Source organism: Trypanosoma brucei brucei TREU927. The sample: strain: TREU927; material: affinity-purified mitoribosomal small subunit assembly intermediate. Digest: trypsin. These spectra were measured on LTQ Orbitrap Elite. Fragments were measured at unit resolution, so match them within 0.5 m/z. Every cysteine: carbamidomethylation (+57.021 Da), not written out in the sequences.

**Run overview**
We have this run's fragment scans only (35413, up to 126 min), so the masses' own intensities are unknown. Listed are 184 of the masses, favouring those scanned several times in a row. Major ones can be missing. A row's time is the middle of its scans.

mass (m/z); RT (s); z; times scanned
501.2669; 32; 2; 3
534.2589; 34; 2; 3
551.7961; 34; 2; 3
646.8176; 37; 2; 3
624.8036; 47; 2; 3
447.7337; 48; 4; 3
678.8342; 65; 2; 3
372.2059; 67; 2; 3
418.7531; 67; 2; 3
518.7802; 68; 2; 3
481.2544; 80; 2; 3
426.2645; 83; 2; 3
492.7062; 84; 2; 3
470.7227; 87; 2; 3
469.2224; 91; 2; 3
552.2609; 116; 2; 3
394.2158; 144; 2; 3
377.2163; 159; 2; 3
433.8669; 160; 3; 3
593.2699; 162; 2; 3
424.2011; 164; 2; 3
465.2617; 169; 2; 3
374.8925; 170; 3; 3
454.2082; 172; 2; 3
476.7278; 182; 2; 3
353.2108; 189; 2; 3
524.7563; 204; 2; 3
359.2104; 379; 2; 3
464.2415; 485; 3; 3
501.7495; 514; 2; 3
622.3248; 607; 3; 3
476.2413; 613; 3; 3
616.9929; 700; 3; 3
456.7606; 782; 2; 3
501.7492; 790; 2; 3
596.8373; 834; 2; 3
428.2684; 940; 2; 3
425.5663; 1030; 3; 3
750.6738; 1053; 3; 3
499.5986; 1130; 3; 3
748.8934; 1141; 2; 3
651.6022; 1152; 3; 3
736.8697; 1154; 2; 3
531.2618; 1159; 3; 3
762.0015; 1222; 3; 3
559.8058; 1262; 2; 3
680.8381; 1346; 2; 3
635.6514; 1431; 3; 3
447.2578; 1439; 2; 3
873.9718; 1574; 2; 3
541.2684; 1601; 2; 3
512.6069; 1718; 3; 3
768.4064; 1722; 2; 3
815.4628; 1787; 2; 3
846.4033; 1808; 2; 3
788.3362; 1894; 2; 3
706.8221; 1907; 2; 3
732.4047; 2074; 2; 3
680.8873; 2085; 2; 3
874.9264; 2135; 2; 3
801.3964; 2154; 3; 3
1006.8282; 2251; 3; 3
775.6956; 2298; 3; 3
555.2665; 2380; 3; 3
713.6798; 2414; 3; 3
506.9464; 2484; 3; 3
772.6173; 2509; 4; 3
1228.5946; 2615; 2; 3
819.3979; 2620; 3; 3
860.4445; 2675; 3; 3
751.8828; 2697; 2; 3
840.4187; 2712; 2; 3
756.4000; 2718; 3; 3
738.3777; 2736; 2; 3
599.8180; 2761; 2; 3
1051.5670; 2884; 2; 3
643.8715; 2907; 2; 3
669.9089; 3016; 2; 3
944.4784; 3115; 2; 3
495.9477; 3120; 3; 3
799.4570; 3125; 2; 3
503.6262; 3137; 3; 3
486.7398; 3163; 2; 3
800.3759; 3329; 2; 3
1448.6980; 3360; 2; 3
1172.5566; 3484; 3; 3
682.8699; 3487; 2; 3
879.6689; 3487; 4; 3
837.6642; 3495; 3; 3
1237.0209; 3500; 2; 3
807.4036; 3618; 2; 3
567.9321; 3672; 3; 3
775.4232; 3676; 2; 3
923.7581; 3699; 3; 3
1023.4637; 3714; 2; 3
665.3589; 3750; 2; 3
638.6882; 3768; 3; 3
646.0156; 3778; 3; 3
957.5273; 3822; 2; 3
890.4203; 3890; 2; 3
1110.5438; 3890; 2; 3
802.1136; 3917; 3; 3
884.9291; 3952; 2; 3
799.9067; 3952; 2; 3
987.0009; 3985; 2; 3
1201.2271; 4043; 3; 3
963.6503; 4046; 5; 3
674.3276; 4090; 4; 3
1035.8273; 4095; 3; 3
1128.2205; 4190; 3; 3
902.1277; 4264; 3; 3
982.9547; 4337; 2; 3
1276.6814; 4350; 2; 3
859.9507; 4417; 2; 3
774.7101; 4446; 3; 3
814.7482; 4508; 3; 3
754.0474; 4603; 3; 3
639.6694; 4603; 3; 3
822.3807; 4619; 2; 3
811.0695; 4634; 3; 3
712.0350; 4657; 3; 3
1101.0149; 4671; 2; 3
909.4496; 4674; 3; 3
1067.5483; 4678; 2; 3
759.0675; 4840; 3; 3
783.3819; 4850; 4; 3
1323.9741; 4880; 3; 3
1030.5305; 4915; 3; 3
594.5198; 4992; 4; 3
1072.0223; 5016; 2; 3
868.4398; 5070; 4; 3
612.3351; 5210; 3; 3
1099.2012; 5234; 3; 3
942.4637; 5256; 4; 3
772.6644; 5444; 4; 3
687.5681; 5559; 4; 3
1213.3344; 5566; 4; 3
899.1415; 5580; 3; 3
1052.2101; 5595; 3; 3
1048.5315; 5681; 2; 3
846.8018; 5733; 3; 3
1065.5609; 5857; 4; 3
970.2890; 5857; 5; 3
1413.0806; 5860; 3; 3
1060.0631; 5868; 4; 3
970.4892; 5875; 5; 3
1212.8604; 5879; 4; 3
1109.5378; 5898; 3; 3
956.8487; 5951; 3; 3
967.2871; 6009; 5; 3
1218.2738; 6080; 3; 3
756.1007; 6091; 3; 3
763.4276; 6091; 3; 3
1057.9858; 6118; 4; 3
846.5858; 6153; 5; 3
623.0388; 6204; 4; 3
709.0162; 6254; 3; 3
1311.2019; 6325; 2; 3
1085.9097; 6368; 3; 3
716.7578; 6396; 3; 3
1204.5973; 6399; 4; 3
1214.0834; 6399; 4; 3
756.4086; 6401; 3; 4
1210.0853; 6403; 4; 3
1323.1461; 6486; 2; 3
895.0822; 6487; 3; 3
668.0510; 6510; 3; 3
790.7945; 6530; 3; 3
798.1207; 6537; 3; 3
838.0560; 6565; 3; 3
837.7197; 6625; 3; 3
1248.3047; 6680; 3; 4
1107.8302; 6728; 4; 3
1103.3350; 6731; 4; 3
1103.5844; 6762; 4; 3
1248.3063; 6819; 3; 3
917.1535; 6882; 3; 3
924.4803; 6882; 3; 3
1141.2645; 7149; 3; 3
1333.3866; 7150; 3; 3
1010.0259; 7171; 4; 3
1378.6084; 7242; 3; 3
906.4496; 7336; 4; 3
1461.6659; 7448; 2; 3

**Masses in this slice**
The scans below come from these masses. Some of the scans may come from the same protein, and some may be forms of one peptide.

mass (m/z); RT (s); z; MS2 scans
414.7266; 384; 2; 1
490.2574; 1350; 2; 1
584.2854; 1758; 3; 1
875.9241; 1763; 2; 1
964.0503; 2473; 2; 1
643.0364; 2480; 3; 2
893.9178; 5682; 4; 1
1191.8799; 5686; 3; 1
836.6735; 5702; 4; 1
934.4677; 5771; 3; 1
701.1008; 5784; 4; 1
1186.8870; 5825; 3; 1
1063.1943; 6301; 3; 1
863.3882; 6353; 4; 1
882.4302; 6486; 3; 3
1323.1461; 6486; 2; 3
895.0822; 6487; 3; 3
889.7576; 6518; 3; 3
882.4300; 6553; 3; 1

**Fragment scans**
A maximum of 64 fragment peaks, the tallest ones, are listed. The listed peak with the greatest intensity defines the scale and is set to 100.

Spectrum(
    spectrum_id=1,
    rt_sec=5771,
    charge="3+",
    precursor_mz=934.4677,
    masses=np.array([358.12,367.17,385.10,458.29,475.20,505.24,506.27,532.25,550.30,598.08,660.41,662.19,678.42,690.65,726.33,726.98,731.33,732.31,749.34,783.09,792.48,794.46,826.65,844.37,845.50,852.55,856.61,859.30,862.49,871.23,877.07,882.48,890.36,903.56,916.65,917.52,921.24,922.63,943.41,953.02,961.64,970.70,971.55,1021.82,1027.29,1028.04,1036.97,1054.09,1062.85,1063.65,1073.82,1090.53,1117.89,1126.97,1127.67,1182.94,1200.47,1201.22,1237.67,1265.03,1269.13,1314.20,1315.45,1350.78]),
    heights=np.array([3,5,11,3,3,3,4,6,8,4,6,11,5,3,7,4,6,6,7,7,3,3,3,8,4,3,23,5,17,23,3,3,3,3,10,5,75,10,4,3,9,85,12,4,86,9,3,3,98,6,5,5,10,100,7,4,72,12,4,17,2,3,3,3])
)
Best hit: GDTEFQALVEFIEGASYDQLISGRR, very likely, 90%
Annotation: {"b4-H2O": 385.10, "y4-NH3": 458.29, "y4": 475.20, "b5-H2O": 532.25, "b5": 550.30, "b6-H2O": 660.41, "y12^2+": 662.19, "b6": 678.42, "b7": 749.34, "y14^2+": 783.09, "b8-H2O": 844.37, "y15^2+": 856.61, "b8": 862.49, "y16^2+": 921.24, "b9 or y17-H2O^2+": 961.64, "y17^2+": 970.70, "y18^2+": 1027.29, "y19^2+": 1062.85, "b10": 1090.53, "y20-H2O^2+": 1117.89, "y20^2+": 1126.97, "y21^2+": 1200.47, "b11": 1237.67, "y22^2+": 1265.03, "b24^2+": 1314.20, "y23^2+": 1315.45, "b12": 1350.78}

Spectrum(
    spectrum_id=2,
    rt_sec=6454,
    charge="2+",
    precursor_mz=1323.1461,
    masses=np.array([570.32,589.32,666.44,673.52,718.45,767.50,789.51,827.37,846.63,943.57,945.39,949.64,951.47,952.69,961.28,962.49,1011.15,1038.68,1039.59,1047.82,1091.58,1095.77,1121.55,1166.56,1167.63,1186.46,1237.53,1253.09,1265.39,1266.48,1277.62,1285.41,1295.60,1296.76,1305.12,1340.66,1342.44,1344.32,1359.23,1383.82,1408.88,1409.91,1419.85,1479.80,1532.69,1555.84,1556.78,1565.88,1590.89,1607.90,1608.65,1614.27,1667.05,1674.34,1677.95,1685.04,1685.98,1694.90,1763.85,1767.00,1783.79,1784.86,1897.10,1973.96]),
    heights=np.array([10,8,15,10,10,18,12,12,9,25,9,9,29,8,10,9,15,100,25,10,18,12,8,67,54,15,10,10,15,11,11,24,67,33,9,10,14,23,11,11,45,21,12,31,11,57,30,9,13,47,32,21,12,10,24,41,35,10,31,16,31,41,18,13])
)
Best hit: GDTEFQALVEFIEGASYDQLISGR, very likely, 90%
Annotation: {"y6": 673.52, "b9-H2O": 943.57, "y8": 951.47, "y9": 1038.68, "y9 iso1": 1039.59, "y10-H2O": 1091.58, "y11": 1166.56, "y11 iso1": 1167.63, "b11": 1237.53, "y12-H2O": 1277.62, "y12": 1295.60, "y12 iso1": 1296.76, "y13": 1408.88, "y13 iso1": 1409.91, "b13": 1479.80, "y14": 1555.84, "y14 iso1": 1556.78, "b15-NH3": 1590.89, "b15": 1607.90, "b16-NH3": 1677.95, "y15": 1685.04, "y15 iso1": 1685.98, "b16": 1694.90, "y16-NH3": 1767.00, "y16": 1783.79, "y16 iso1": 1784.86, "y17": 1897.10}

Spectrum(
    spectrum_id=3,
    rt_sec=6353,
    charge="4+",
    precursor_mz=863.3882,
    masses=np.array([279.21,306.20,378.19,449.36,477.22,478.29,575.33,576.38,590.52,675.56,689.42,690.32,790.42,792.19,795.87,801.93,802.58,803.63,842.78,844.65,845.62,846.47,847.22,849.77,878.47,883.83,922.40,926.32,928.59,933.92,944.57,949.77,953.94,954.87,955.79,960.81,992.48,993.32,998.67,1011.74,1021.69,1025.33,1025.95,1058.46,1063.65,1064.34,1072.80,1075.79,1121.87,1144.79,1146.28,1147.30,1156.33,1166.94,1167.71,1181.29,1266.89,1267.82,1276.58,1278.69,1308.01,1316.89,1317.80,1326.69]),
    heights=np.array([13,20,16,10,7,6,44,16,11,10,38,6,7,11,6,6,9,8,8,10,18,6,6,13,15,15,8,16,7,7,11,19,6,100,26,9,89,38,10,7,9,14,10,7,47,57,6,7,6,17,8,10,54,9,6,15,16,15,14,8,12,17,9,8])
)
Best hit: unknown

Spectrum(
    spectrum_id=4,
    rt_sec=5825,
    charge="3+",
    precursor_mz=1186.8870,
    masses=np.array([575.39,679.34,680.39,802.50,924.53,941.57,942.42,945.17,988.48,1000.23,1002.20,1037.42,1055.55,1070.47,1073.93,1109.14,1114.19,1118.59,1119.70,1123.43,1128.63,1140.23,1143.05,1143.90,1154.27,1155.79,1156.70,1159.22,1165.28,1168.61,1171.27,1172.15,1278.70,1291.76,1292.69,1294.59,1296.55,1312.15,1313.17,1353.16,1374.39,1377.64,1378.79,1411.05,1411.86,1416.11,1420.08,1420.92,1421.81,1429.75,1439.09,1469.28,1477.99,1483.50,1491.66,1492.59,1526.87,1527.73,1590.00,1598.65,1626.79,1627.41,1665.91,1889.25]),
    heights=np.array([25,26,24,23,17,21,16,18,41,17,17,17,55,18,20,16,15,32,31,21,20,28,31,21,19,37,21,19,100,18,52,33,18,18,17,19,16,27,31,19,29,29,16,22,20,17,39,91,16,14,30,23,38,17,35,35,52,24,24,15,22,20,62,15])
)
Best hit: KVYDVLSENDDMFIWLCHTAMSVLNPGDMR as its M+2 isotope, very likely, 90%
Annotation: {"y5": 575.39, "y7": 802.50, "y9": 988.48, "b29^3+": 1128.63, "y19^2+": 1140.23, "b11": 1278.70, "y12": 1291.76, "y12 iso1": 1292.69, "y22^2+": 1312.15, "y24^2+": 1420.08, "b25^2+": 1491.66}

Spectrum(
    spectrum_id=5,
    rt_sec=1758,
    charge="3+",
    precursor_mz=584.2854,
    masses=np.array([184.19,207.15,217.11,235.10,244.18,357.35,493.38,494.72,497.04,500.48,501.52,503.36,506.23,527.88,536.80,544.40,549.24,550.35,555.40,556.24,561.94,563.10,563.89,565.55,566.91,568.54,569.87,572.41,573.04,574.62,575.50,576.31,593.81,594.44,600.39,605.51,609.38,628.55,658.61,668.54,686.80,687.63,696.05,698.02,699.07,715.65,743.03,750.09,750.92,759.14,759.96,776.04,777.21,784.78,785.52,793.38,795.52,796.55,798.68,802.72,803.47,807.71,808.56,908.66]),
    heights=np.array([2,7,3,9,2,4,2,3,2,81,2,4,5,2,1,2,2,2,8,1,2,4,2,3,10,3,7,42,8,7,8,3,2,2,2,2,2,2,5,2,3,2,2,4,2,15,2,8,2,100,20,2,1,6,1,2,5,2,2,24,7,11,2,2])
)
Best hit: FSSGGEAMREVQDIPK, near certain, 99%
Annotation: {"a2": 207.15, "b2-H2O": 217.11, "b2": 235.10, "y2": 244.18, "y3": 357.35, "y14-H2O^3+": 500.48, "y11^2+": 658.61, "y12^2+": 686.80, "b13^2+": 698.02, "y13^2+": 715.65, "y14-H2O^2+": 750.09, "y14^2+": 759.14, "y15^2+ or b15^2+": 802.72}

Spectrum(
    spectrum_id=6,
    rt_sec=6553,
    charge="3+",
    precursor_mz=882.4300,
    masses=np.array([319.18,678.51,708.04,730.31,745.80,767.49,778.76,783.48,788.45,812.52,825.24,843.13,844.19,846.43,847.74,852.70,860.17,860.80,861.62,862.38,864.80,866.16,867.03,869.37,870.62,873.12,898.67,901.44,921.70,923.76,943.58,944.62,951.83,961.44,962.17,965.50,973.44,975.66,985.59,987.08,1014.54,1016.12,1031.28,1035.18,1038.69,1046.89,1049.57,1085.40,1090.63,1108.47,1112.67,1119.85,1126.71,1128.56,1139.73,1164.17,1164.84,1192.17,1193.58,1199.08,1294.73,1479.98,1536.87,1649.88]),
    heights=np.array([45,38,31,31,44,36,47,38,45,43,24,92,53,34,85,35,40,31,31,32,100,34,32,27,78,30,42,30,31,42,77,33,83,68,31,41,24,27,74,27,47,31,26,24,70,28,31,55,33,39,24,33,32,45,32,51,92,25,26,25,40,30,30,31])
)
Relative to scan 1, the neutral mass is about 156.11 Da lighter. Shared peaks include that scan's b8 and b10. Moved by the same mass, divided by the ion's charge: that scan's y4 to 319.18 (y3 here), y15^2+ to 778.76 (y14^2+ here), y16^2+ to 843.13 (y15^2+ here).
Best hit: GDTEFQALVEFIEGASYDQLISGR, very likely, 90%
Annotation: {"y3": 319.18, "y14^2+": 778.76, "y7": 788.45, "y15^2+": 843.13, "b16^2+": 847.74, "b8": 862.38, "b9": 961.44, "y18-H2O^2+": 975.66, "b18^2+": 987.08, "y9": 1038.69, "b10": 1090.63, "b21^2+": 1164.17, "y23^2+": 1294.73, "b14": 1536.87}

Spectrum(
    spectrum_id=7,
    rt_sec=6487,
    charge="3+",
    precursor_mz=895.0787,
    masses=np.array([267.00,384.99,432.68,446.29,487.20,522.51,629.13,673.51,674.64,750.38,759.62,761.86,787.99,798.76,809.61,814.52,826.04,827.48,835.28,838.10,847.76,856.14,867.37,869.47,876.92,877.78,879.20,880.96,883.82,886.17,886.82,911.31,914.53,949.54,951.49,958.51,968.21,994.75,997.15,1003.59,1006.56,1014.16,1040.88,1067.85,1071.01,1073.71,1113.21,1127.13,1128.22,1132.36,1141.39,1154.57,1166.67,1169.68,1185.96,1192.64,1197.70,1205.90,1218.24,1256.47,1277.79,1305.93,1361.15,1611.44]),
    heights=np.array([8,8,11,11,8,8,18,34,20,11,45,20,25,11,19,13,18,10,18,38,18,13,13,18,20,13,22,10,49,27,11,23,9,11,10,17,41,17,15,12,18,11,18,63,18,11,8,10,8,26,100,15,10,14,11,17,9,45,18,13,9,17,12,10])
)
Compared with scan 2, the neutral mass is about 37.94 Da heavier. The peaks in common include that scan's y6, y8 and y11.
Best hit: GDTEFQALVEFIEGASYDQLISGR plus a calcium ion in place of two protons (+37.947 Da), site not determined, very likely, 90%
Annotation: {"y6": 673.51, "b13-H2O^2+": 750.38, "b13^2+": 759.62, "b14^2+": 787.99, "b15-H2O^2+": 814.52, "b16^2+": 867.37, "y16^2+": 911.31, "y8": 951.49, "y17^2+": 968.21, "b18-H2O^2+": 997.15, "y18^2+": 1003.59, "y19^2+": 1067.85, "y20^2+": 1141.39, "y11": 1166.67, "y21^2+": 1205.90, "y22^2+": 1256.47}

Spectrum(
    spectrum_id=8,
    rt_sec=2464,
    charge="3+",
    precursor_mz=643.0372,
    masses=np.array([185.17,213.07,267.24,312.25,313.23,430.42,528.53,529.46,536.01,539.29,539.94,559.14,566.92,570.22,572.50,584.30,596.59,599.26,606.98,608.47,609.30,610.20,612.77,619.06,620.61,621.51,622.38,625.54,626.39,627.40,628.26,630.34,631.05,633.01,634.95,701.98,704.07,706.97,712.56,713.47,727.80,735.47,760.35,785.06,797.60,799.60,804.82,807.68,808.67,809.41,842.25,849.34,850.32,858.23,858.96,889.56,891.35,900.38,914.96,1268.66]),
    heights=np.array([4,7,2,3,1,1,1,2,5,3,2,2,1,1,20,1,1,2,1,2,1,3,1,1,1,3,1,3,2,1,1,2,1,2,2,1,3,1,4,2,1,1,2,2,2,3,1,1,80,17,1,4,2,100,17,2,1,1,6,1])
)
Best hit: VIVPIHPTPNFPAHFIK, near certain, 99%
Annotation: {"a2": 185.17, "b2": 213.07, "b3": 312.25, "y9^2+": 536.01, "y15^3+": 572.50, "b11^2+": 608.47, "y16^3+": 610.20, "y6": 712.56, "y6 iso1": 713.47, "y14-H2O^2+": 799.60, "y14^2+": 808.67, "y15^2+": 858.23, "y16^2+": 914.96}

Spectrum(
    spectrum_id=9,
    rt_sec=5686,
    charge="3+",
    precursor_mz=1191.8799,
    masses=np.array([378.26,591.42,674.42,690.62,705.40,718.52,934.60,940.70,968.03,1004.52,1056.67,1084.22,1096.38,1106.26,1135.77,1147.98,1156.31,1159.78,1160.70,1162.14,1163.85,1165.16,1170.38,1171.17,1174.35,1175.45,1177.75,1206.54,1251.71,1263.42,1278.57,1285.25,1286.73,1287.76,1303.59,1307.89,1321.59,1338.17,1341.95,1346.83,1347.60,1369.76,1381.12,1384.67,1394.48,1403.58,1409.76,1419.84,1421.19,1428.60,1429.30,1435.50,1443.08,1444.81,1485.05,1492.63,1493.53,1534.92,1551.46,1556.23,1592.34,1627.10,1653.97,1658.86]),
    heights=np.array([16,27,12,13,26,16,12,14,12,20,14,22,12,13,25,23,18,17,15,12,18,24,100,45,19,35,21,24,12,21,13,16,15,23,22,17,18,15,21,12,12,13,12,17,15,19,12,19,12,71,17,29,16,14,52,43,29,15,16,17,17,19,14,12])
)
Best hit: KVYDVLSENDDMFIWLCHTAMSVLNPGDM(ox)R as its M+1 isotope, long shot, 35%; else KVYDVLSEN(deam)DDMFIWLCHTAMSVLNPGDM(ox)R, long shot, 30%; else anything else, long shot, 35%
Deamidation and a 13C precursor both add about 1 Da.
Annotation, taking the likeliest candidate: {"y5": 591.42, "y6": 705.40, "b6": 718.52, "b8": 934.60, "y9": 1004.52, "y19^2+": 1147.98, "b19-H2O^2+": 1175.45, "y11": 1206.54, "y21^2+": 1263.42, "b11": 1278.57, "b21^2+": 1285.25, "y12": 1307.89, "y23^2+": 1384.67, "b12": 1409.76, "y24^2+": 1428.60, "y13": 1444.81, "y25^2+": 1485.05}

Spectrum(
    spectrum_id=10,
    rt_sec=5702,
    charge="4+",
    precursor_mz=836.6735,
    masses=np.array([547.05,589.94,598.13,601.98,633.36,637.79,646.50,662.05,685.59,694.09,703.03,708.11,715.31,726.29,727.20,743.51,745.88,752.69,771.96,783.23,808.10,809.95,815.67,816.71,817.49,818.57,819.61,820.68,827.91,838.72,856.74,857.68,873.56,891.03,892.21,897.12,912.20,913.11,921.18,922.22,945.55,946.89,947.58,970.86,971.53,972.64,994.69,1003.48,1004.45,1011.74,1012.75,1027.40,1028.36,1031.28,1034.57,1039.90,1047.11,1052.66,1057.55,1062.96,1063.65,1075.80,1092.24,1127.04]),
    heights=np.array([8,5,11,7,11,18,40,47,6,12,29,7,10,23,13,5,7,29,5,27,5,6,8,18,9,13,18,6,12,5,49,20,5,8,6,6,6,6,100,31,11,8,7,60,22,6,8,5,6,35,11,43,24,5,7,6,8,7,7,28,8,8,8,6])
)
Against scan 1, the neutral mass is about 542.28 Da heavier. Recurring here: that scan's y12^2+, y15^2+, y16^2+, y17^2+, y18^2+ and y19^2+.
Best hit: DLASRGDTEFQALVEFIEGASYDQLISGRR, very likely, 90%
Annotation: {"y11^2+": 633.36, "b12^2+": 646.50, "y12^2+": 662.05, "b13^2+ or y19-H2O^3+": 703.03, "b7": 715.31, "b14^2+": 752.69, "y15^2+": 856.74, "y16^2+": 921.18, "b9": 945.55, "y17^2+": 970.86, "b18^2+": 1011.74, "y18^2+": 1027.40, "y19^2+": 1062.96}

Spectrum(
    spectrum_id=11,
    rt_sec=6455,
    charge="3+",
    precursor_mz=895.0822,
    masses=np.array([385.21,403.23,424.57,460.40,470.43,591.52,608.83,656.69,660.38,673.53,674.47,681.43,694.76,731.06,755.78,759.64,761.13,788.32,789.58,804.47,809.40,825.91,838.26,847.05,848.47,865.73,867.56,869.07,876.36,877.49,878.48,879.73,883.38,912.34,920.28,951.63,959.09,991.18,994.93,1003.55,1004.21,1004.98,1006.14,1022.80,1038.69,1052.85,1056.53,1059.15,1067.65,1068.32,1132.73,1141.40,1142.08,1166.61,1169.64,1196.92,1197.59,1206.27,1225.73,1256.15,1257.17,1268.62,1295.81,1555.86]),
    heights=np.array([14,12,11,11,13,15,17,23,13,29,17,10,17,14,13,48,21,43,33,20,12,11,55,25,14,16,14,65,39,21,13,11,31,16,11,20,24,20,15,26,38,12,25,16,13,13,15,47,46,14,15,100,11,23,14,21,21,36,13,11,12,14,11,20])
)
Best hit: GDTEFQALVEFIEGASYDQLISGR, carrying a potassium ion in place of a proton (+37.956 Da) at an undetermined site, toss-up, 40%; else anything else, toss-up, 60%
Annotation: {"b4-H2O": 385.21, "b4": 403.23, "b6-H2O": 660.38, "y6": 673.53, "b12^2+": 694.76, "b13^2+": 759.64, "y7 or b14^2+": 788.32, "y8": 951.63, "y18^2+": 1003.55, "b18^2+": 1006.14, "y9": 1038.69, "y19^2+": 1067.65, "y20^2+": 1141.40, "y11": 1166.61, "y22^2+": 1256.15, "y12": 1295.81, "y14": 1555.86}

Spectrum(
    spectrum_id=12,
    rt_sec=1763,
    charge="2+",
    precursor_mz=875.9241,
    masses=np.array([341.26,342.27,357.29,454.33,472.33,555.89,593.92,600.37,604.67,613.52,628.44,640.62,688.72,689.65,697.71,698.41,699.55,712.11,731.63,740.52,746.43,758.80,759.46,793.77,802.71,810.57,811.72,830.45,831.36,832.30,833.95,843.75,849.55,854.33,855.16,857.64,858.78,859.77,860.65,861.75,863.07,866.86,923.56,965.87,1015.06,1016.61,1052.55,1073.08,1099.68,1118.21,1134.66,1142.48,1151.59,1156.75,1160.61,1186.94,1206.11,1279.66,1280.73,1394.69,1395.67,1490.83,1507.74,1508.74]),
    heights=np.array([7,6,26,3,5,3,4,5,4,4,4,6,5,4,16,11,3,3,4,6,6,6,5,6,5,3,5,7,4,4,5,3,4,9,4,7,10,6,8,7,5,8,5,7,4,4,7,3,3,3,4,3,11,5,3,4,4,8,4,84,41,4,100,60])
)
Best hit: FSSGGEAMREVQDIPK, near certain, 99%
Annotation: {"y3": 357.29, "y4-H2O": 454.33, "y4": 472.33, "y10^2+": 593.92, "y5": 600.37, "b13^2+": 697.71, "y7-H2O": 810.57, "b9": 923.56, "b10": 1052.55, "b11": 1151.59, "b12": 1279.66, "b12 iso1": 1280.73, "b13": 1394.69, "b13 iso1": 1395.67, "b14": 1507.74, "b14 iso1": 1508.74}

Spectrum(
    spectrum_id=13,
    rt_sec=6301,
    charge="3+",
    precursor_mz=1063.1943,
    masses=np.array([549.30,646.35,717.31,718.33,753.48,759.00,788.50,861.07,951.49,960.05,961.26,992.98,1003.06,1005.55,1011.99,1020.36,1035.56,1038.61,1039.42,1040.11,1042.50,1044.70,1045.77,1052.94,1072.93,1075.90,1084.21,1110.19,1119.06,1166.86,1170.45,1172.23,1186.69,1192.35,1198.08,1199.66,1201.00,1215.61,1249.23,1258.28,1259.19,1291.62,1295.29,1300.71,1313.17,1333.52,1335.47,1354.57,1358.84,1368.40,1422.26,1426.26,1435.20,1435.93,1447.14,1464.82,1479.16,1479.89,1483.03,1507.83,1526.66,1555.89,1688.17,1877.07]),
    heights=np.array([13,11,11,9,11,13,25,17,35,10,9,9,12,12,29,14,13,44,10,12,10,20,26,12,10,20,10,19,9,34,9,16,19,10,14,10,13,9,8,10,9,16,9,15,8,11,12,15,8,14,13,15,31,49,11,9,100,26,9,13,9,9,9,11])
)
Against scan 2, this peptide measures about 542.28 Da heavier. The peaks in common include scan 2's y8, y9, y11 and y14.
Best hit: DLASRGDTEFQALVEFIEGASYDQLISGR, very likely, 90%
Annotation: {"b12^2+": 646.35, "y7": 788.50, "y8": 951.49, "y9": 1038.61, "y9 iso1": 1039.42, "b20^2+": 1075.90, "b21-H2O^2+": 1110.19, "b21^2+": 1119.06, "y11": 1166.86, "y21^2+": 1186.69, "b23-H2O^2+": 1249.23, "b23^2+": 1258.28, "b12": 1291.62, "b24-H2O^2+": 1313.17, "b26-H2O^2+": 1426.26, "b26^2+": 1435.20, "b27^2+": 1479.16, "y14": 1555.89}

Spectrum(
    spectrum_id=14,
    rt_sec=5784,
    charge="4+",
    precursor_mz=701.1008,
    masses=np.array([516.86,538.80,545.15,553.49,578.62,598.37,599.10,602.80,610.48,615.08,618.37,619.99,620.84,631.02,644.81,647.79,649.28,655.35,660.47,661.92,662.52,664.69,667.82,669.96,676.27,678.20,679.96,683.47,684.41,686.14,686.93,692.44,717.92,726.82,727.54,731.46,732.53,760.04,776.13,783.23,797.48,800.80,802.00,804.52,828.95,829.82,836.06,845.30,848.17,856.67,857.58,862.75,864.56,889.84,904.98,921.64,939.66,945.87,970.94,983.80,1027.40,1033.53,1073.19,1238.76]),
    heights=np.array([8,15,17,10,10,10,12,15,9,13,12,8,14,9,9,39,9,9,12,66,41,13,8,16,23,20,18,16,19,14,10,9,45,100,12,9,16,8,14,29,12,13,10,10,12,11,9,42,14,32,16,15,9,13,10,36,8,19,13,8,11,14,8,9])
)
Same neutral mass as scan 1, at another charge and at about the same time. Recurring here: that scan's b6, y12^2+, y14^2+ and y15^2+.
Best hit: GDTEFQALVEFIEGASYDQLISGRR, very likely, 90%
Annotation: {"y17^3+": 647.79, "y12^2+": 661.92, "b6": 678.20, "y6-H2O": 683.47, "y13^2+": 726.82, "y14^2+": 783.23, "b15^2+": 804.52, "b8-NH3": 845.30, "y15^2+": 856.67}

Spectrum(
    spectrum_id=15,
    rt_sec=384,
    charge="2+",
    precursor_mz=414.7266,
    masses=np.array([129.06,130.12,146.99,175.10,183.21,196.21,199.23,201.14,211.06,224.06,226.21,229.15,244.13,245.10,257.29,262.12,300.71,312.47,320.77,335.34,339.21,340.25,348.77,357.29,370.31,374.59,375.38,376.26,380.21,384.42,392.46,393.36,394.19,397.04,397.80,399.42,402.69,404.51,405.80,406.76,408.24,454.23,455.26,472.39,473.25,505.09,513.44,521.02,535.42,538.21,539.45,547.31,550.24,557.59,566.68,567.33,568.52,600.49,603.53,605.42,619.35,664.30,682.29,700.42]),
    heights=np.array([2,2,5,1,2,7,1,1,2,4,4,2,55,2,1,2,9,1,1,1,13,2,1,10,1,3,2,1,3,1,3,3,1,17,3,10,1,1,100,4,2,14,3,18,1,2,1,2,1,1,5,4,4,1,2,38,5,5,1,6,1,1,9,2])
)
Best hit: EVQDIPK, near certain, 99%
Annotation: {"y1-NH3": 130.12, "y1": 146.99, "b2-H2O": 211.06, "y2-H2O": 226.21, "y2": 244.13, "y5^2+": 300.71, "b3-H2O or y3-H2O": 339.21, "b3 or y3": 357.29, "precursor-H2O^2+": 405.80, "b4-H2O": 454.23, "y4": 472.39, "y4 iso1": 473.25, "b5-H2O": 567.33, "b5-H2O iso1": 568.52, "y5": 600.49, "b6": 682.29}

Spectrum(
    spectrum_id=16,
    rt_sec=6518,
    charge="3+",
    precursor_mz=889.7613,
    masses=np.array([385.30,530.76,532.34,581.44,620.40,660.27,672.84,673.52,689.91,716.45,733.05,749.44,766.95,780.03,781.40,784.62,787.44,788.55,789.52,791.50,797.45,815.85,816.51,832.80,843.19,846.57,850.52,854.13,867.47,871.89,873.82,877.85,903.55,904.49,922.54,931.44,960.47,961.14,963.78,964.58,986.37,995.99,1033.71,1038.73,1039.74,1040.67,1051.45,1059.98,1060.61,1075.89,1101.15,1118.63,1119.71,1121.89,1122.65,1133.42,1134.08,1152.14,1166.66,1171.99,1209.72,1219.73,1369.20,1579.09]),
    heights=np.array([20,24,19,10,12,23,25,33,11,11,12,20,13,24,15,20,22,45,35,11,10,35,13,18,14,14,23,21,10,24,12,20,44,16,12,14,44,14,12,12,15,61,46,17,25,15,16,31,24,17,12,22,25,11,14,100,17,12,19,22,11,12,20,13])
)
Best hit: GDTEFQALVEFIEGASYDQLISGR, carrying a sodium ion in place of a proton (+21.982 Da) at an undetermined site, toss-up, 40%; else anything else, toss-up, 60%
Annotation: {"b6-H2O": 660.27, "y6": 673.52, "b7": 749.44, "b14^2+": 780.03, "y7": 788.55, "b15^2+": 815.85, "y15^2+": 854.13, "y16^2+": 903.55, "b17-H2O^2+": 931.44, "y17^2+": 960.47, "y18^2+": 995.99, "y9": 1038.73, "y19^2+": 1059.98, "b20^2+": 1118.63, "y20^2+": 1133.42, "y11": 1166.66, "b22-H2O^2+ or a11": 1209.72}

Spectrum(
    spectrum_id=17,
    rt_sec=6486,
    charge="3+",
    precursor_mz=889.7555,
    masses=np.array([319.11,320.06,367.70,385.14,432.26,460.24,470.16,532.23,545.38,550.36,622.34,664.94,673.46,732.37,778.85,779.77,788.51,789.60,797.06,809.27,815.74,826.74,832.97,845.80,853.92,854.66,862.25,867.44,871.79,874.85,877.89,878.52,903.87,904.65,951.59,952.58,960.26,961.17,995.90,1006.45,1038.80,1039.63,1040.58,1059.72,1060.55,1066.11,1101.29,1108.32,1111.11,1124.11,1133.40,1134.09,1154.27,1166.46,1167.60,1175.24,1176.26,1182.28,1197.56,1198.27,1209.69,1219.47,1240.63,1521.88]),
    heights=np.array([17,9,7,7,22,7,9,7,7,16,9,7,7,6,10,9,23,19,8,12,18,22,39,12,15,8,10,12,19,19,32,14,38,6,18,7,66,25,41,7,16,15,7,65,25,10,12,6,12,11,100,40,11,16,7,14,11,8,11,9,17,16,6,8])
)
Against scan 2, the neutral mass is about 21.97 Da heavier. Recurring here: that scan's y6, y8 and y9.
Best hit: GDTEFQALVEFIEGASYDQLISGR with a sodium ion in place of a proton (+21.982 Da); the site is not settled, very likely, 90%
Annotation: {"y3": 319.11, "b4-H2O": 385.14, "y4": 432.26, "b5-H2O": 532.23, "y5": 545.38, "b5": 550.36, "y6": 673.46, "b7-NH3": 732.37, "y7": 788.51, "b15^2+": 815.74, "y15^2+": 853.92, "b8": 862.25, "y16^2+": 903.87, "y8": 951.59, "y8 iso1": 952.58, "y17^2+": 960.26, "y18^2+": 995.90, "y9": 1038.80, "y19^2+": 1059.72, "y20-H2O^2+": 1124.11, "y20^2+": 1133.40, "y11 or b21-H2O^2+": 1166.46, "b21^2+": 1175.24, "y21^2+": 1197.56, "b22-H2O^2+ or a11": 1209.69, "b11-H2O": 1219.47}

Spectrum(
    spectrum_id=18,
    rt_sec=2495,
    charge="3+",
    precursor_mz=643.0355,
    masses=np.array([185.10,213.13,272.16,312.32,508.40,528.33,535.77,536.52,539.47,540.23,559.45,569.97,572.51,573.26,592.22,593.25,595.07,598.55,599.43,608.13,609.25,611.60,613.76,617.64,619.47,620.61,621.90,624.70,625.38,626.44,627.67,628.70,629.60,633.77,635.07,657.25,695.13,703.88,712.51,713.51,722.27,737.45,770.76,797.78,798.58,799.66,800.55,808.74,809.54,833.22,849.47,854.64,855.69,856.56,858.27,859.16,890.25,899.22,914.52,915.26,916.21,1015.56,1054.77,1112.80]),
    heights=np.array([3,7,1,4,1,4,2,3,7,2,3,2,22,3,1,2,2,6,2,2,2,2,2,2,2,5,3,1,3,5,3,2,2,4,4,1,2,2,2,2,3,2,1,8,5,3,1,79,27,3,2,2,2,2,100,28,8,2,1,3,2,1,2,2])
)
Same precursor as scan 8. Recurring here: scan 8's b2, b3, y6, y9^2+, y14^2+, y15^2+ and y15^3+.
Best hit: VIVPIHPTPNFPAHFIK, near certain, 99%
Annotation: {"a2": 185.10, "b2": 213.13, "b3": 312.32, "y9^2+": 535.77, "y15^3+": 572.51, "y11^2+": 635.07, "y6": 712.51, "y14^2+": 808.74, "y15^2+": 858.27}

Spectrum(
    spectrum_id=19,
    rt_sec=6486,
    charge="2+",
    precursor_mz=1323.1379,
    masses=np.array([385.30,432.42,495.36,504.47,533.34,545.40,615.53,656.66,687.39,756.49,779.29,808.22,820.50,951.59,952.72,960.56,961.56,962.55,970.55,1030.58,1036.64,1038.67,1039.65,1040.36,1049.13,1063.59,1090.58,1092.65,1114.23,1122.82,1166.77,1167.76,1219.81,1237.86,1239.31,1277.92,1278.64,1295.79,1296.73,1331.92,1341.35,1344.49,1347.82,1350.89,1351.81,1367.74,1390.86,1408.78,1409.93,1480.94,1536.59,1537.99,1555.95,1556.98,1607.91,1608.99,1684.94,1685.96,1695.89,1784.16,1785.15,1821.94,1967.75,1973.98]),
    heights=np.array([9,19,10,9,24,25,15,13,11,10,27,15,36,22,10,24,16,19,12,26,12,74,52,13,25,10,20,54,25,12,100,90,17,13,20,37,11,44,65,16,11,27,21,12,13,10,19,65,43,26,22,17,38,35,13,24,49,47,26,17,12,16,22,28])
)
The same neutral mass as scan 6, in a different charge state. The peaks in common include that scan's b9, b10 and y9.
Best hit: GDTEFQALVEFIEGASYDQLISGR, near certain, 99%
Annotation: {"b4-H2O": 385.30, "y4": 432.42, "b5-NH3": 533.34, "y5": 545.40, "y8": 951.59, "y8 iso1": 952.72, "b9": 961.56, "y9": 1038.67, "y9 iso1": 1039.65, "b10": 1090.58, "y10-NH3": 1092.65, "y11": 1166.77, "y11 iso1": 1167.76, "b11-H2O": 1219.81, "y12-NH3": 1278.64, "y12": 1295.79, "b12": 1350.89, "y13-H2O": 1390.86, "y13": 1408.78, "y13 iso1": 1409.93, "y14-H2O": 1537.99, "y14": 1555.95, "y14 iso1": 1556.98, "b15": 1607.91, "y15": 1684.94, "y15 iso1": 1685.96, "y16": 1784.16, "y16 iso1": 1785.15}

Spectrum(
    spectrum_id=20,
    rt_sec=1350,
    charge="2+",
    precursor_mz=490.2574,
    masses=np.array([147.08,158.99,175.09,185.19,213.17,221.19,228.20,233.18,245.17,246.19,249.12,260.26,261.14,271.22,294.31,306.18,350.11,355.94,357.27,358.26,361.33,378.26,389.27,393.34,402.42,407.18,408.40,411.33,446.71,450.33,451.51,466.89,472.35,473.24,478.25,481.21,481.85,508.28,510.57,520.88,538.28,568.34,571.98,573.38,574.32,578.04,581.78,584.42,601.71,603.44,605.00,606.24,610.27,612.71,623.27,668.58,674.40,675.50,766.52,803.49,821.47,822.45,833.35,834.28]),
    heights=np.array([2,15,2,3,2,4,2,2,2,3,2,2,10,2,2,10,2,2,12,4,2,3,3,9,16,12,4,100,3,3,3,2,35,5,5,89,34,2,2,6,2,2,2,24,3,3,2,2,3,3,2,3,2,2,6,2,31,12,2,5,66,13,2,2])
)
Best hit: SAFTTDPLK, near certain, 99%
Annotation: {"b2": 158.99, "y2": 260.26, "b3": 306.18, "y3": 357.27, "y3 iso1": 358.26, "b4-H2O": 389.27, "y7-H2O^2+": 402.42, "b4": 407.18, "y7^2+": 411.33, "y4": 472.35, "y4 iso1": 473.24, "precursor-H2O^2+": 481.21, "b5": 508.28, "y5": 573.38, "y5 iso1": 574.32, "b6": 623.27, "y6": 674.40, "y6 iso1": 675.50, "y7-H2O": 803.49, "y7": 821.47, "y7 iso1": 822.45}

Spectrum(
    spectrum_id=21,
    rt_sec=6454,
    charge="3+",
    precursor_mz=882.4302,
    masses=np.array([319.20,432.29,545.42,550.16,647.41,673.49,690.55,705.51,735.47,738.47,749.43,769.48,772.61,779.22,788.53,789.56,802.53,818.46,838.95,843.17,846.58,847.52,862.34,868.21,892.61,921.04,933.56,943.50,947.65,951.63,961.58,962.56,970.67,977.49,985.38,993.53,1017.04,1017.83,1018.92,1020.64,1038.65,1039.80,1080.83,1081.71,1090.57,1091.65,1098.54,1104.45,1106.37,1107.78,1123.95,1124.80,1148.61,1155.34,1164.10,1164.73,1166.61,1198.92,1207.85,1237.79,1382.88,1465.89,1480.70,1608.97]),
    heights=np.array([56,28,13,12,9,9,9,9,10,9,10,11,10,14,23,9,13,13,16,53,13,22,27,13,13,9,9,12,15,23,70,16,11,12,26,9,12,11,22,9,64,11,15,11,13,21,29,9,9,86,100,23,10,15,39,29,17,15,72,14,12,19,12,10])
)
Same precursor as scan 6, but 2 min earlier. Recurring here: scan 6's b8, b9, b10, b21^2+, y3, y7, y9 and y15^2+.
Best hit: GDTEFQALVEFIEGASYDQLISGR, near certain, 99%
Annotation: {"y3": 319.20, "y4": 432.29, "y5": 545.42, "b5": 550.16, "y6": 673.49, "b7": 749.43, "y7": 788.53, "y7 iso1": 789.56, "b16-H2O^2+": 838.95, "y15^2+": 843.17, "b8": 862.34, "y16^2+": 892.61, "y8-H2O or a9": 933.56, "b9-H2O": 943.50, "y8": 951.63, "b9": 961.58, "b9 iso1": 962.56, "y9": 1038.65, "y9 iso1": 1039.80, "b10": 1090.57, "y10-H2O": 1091.65, "b20-H2O^2+": 1098.54, "b20^2+": 1107.78, "y11-H2O": 1148.61, "b21-H2O^2+": 1155.34, "b21^2+": 1164.10, "y11": 1166.61, "b22^2+": 1207.85}

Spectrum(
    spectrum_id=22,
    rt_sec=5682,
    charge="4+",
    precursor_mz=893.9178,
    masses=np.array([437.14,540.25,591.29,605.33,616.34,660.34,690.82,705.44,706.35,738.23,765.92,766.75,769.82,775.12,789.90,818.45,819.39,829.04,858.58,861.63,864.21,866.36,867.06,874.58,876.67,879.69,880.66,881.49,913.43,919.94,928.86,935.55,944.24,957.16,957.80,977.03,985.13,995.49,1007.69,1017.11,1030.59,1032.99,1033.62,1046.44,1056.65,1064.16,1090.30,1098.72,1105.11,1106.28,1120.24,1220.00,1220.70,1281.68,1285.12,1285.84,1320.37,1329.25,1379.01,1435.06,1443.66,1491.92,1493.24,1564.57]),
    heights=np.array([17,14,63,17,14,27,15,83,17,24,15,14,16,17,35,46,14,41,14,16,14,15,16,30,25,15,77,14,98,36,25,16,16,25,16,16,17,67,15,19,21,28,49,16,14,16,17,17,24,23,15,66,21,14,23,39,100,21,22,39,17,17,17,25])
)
Best hit: KVYDVLSENDDMFIWLCHTAMSVLNPGDM(ox)R, likely, 80%; else anything else, long shot, 20%
Annotation: {"y3": 437.14, "y5": 591.29, "b5": 605.33, "y6": 705.44, "y6 iso1": 706.35, "y19^3+": 765.92, "b19^3+": 789.90, "y7": 818.45, "y7 iso1": 819.39, "y22^3+": 880.66, "b15^2+": 928.86, "b24^3+": 957.16, "b16^2+": 985.13, "b9-H2O": 1030.59, "b27^3+": 1046.44, "b20^2+": 1220.00, "b21^2+": 1285.12, "y22^2+": 1320.37, "b24^2+": 1435.06, "b25^2+": 1491.92}

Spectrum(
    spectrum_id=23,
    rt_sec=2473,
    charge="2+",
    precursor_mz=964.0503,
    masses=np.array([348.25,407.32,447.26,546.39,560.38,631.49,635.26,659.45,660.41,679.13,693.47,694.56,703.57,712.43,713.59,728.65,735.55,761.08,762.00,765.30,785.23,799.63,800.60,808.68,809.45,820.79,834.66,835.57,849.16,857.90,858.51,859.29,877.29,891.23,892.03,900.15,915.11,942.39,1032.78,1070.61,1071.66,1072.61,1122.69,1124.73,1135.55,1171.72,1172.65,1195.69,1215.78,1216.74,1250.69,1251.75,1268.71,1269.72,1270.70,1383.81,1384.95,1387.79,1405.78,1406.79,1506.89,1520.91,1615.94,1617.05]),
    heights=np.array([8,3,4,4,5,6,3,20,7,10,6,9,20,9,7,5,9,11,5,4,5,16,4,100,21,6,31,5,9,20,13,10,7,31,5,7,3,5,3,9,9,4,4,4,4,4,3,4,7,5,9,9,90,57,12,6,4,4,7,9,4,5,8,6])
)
The same neutral mass as scan 18, at another charge and at about the same time. The peaks in common include scan 18's y6, y14^2+ and y15^2+.
Best hit: VIVPIHPTPNFPAHFIK, near certain, 99%
Annotation: {"y3": 407.32, "a6": 631.49, "b6": 659.45, "b6 iso1": 660.41, "y12-H2O^2+ or y6-H2O": 694.56, "y12^2+": 703.57, "y6": 712.43, "a7": 728.65, "b14^2+": 761.08, "y14-H2O^2+": 799.63, "y14^2+": 808.68, "b15^2+": 834.66, "y15-H2O^2+": 849.16, "y15^2+": 857.90, "b16^2+": 891.23, "y9": 1070.61, "y10": 1171.72, "y10 iso1": 1172.65, "b11": 1215.78, "b11 iso1": 1216.74, "y11-H2O": 1250.69, "y11-H2O iso1": 1251.75, "y11": 1268.71, "y11 iso1": 1269.72, "b13": 1383.81, "b13 iso1": 1384.95, "y12-H2O": 1387.79, "y12": 1405.78, "b14": 1520.91, "y14": 1615.94, "y14 iso1": 1617.05}

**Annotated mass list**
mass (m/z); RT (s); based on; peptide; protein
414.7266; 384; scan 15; EVQDIPK; Uncharacterized protein (Q38BS2)
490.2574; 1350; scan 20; SAFTTDPLK; Uncharacterized protein (Q38BS2)
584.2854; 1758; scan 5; FSSGGEAMREVQDIPK; Uncharacterized protein (Q38BS2)
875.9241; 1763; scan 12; FSSGGEAMREVQDIPK; Uncharacterized protein (Q38BS2)
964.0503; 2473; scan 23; VIVPIHPTPNFPAHFIK; Uncharacterized protein (Q38BS2)
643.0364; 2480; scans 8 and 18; VIVPIHPTPNFPAHFIK; Uncharacterized protein (Q38BS2)
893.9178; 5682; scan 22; KVYDVLSENDDMFIWLCHTAMSVLNPGDM(ox)R (uncertain); Uncharacterized protein (Q38BS2), if the peptide is right
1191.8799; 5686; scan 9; KVYDVLSENDDMFIWLCHTAMSVLNPGDM(ox)R as its M+1 isotope (only a guess); Uncharacterized protein (Q38BS2), if the peptide is right
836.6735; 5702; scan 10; DLASRGDTEFQALVEFIEGASYDQLISGRR; Uncharacterized protein (Q38BS2)
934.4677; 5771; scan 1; GDTEFQALVEFIEGASYDQLISGRR; Uncharacterized protein (Q38BS2)
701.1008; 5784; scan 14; GDTEFQALVEFIEGASYDQLISGRR; Uncharacterized protein (Q38BS2)
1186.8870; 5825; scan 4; KVYDVLSENDDMFIWLCHTAMSVLNPGDMR as its M+2 isotope; Uncharacterized protein (Q38BS2)
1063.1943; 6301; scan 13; DLASRGDTEFQALVEFIEGASYDQLISGR; Uncharacterized protein (Q38BS2)
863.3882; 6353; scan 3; unlabelled; -
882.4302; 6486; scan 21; GDTEFQALVEFIEGASYDQLISGR; Uncharacterized protein (Q38BS2)
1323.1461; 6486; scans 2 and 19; GDTEFQALVEFIEGASYDQLISGR; Uncharacterized protein (Q38BS2)
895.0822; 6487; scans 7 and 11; GDTEFQALVEFIEGASYDQLISGR with a calcium ion in place of two protons (+37.947 Da) (unlocalised); Uncharacterized protein (Q38BS2)
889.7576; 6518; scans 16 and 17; GDTEFQALVEFIEGASYDQLISGR with a sodium ion in place of a proton (+21.982 Da) (unlocalised); Uncharacterized protein (Q38BS2)
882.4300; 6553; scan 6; GDTEFQALVEFIEGASYDQLISGR; Uncharacterized protein (Q38BS2)

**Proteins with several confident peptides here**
- Scans 1, 2, 4, 5, 6, 7, 8, 10, 12, 13, 14, 15, 17, 18, 19, 20, 21 and 23: 9 peptides of Uncharacterized protein (Tb10.70.4220, Q38BS2). These scans cover residues 19-44, 51-66, 76-105 and 108-137 of its 307 residues. Scans 9, 11, 16 and 22 may belong here too.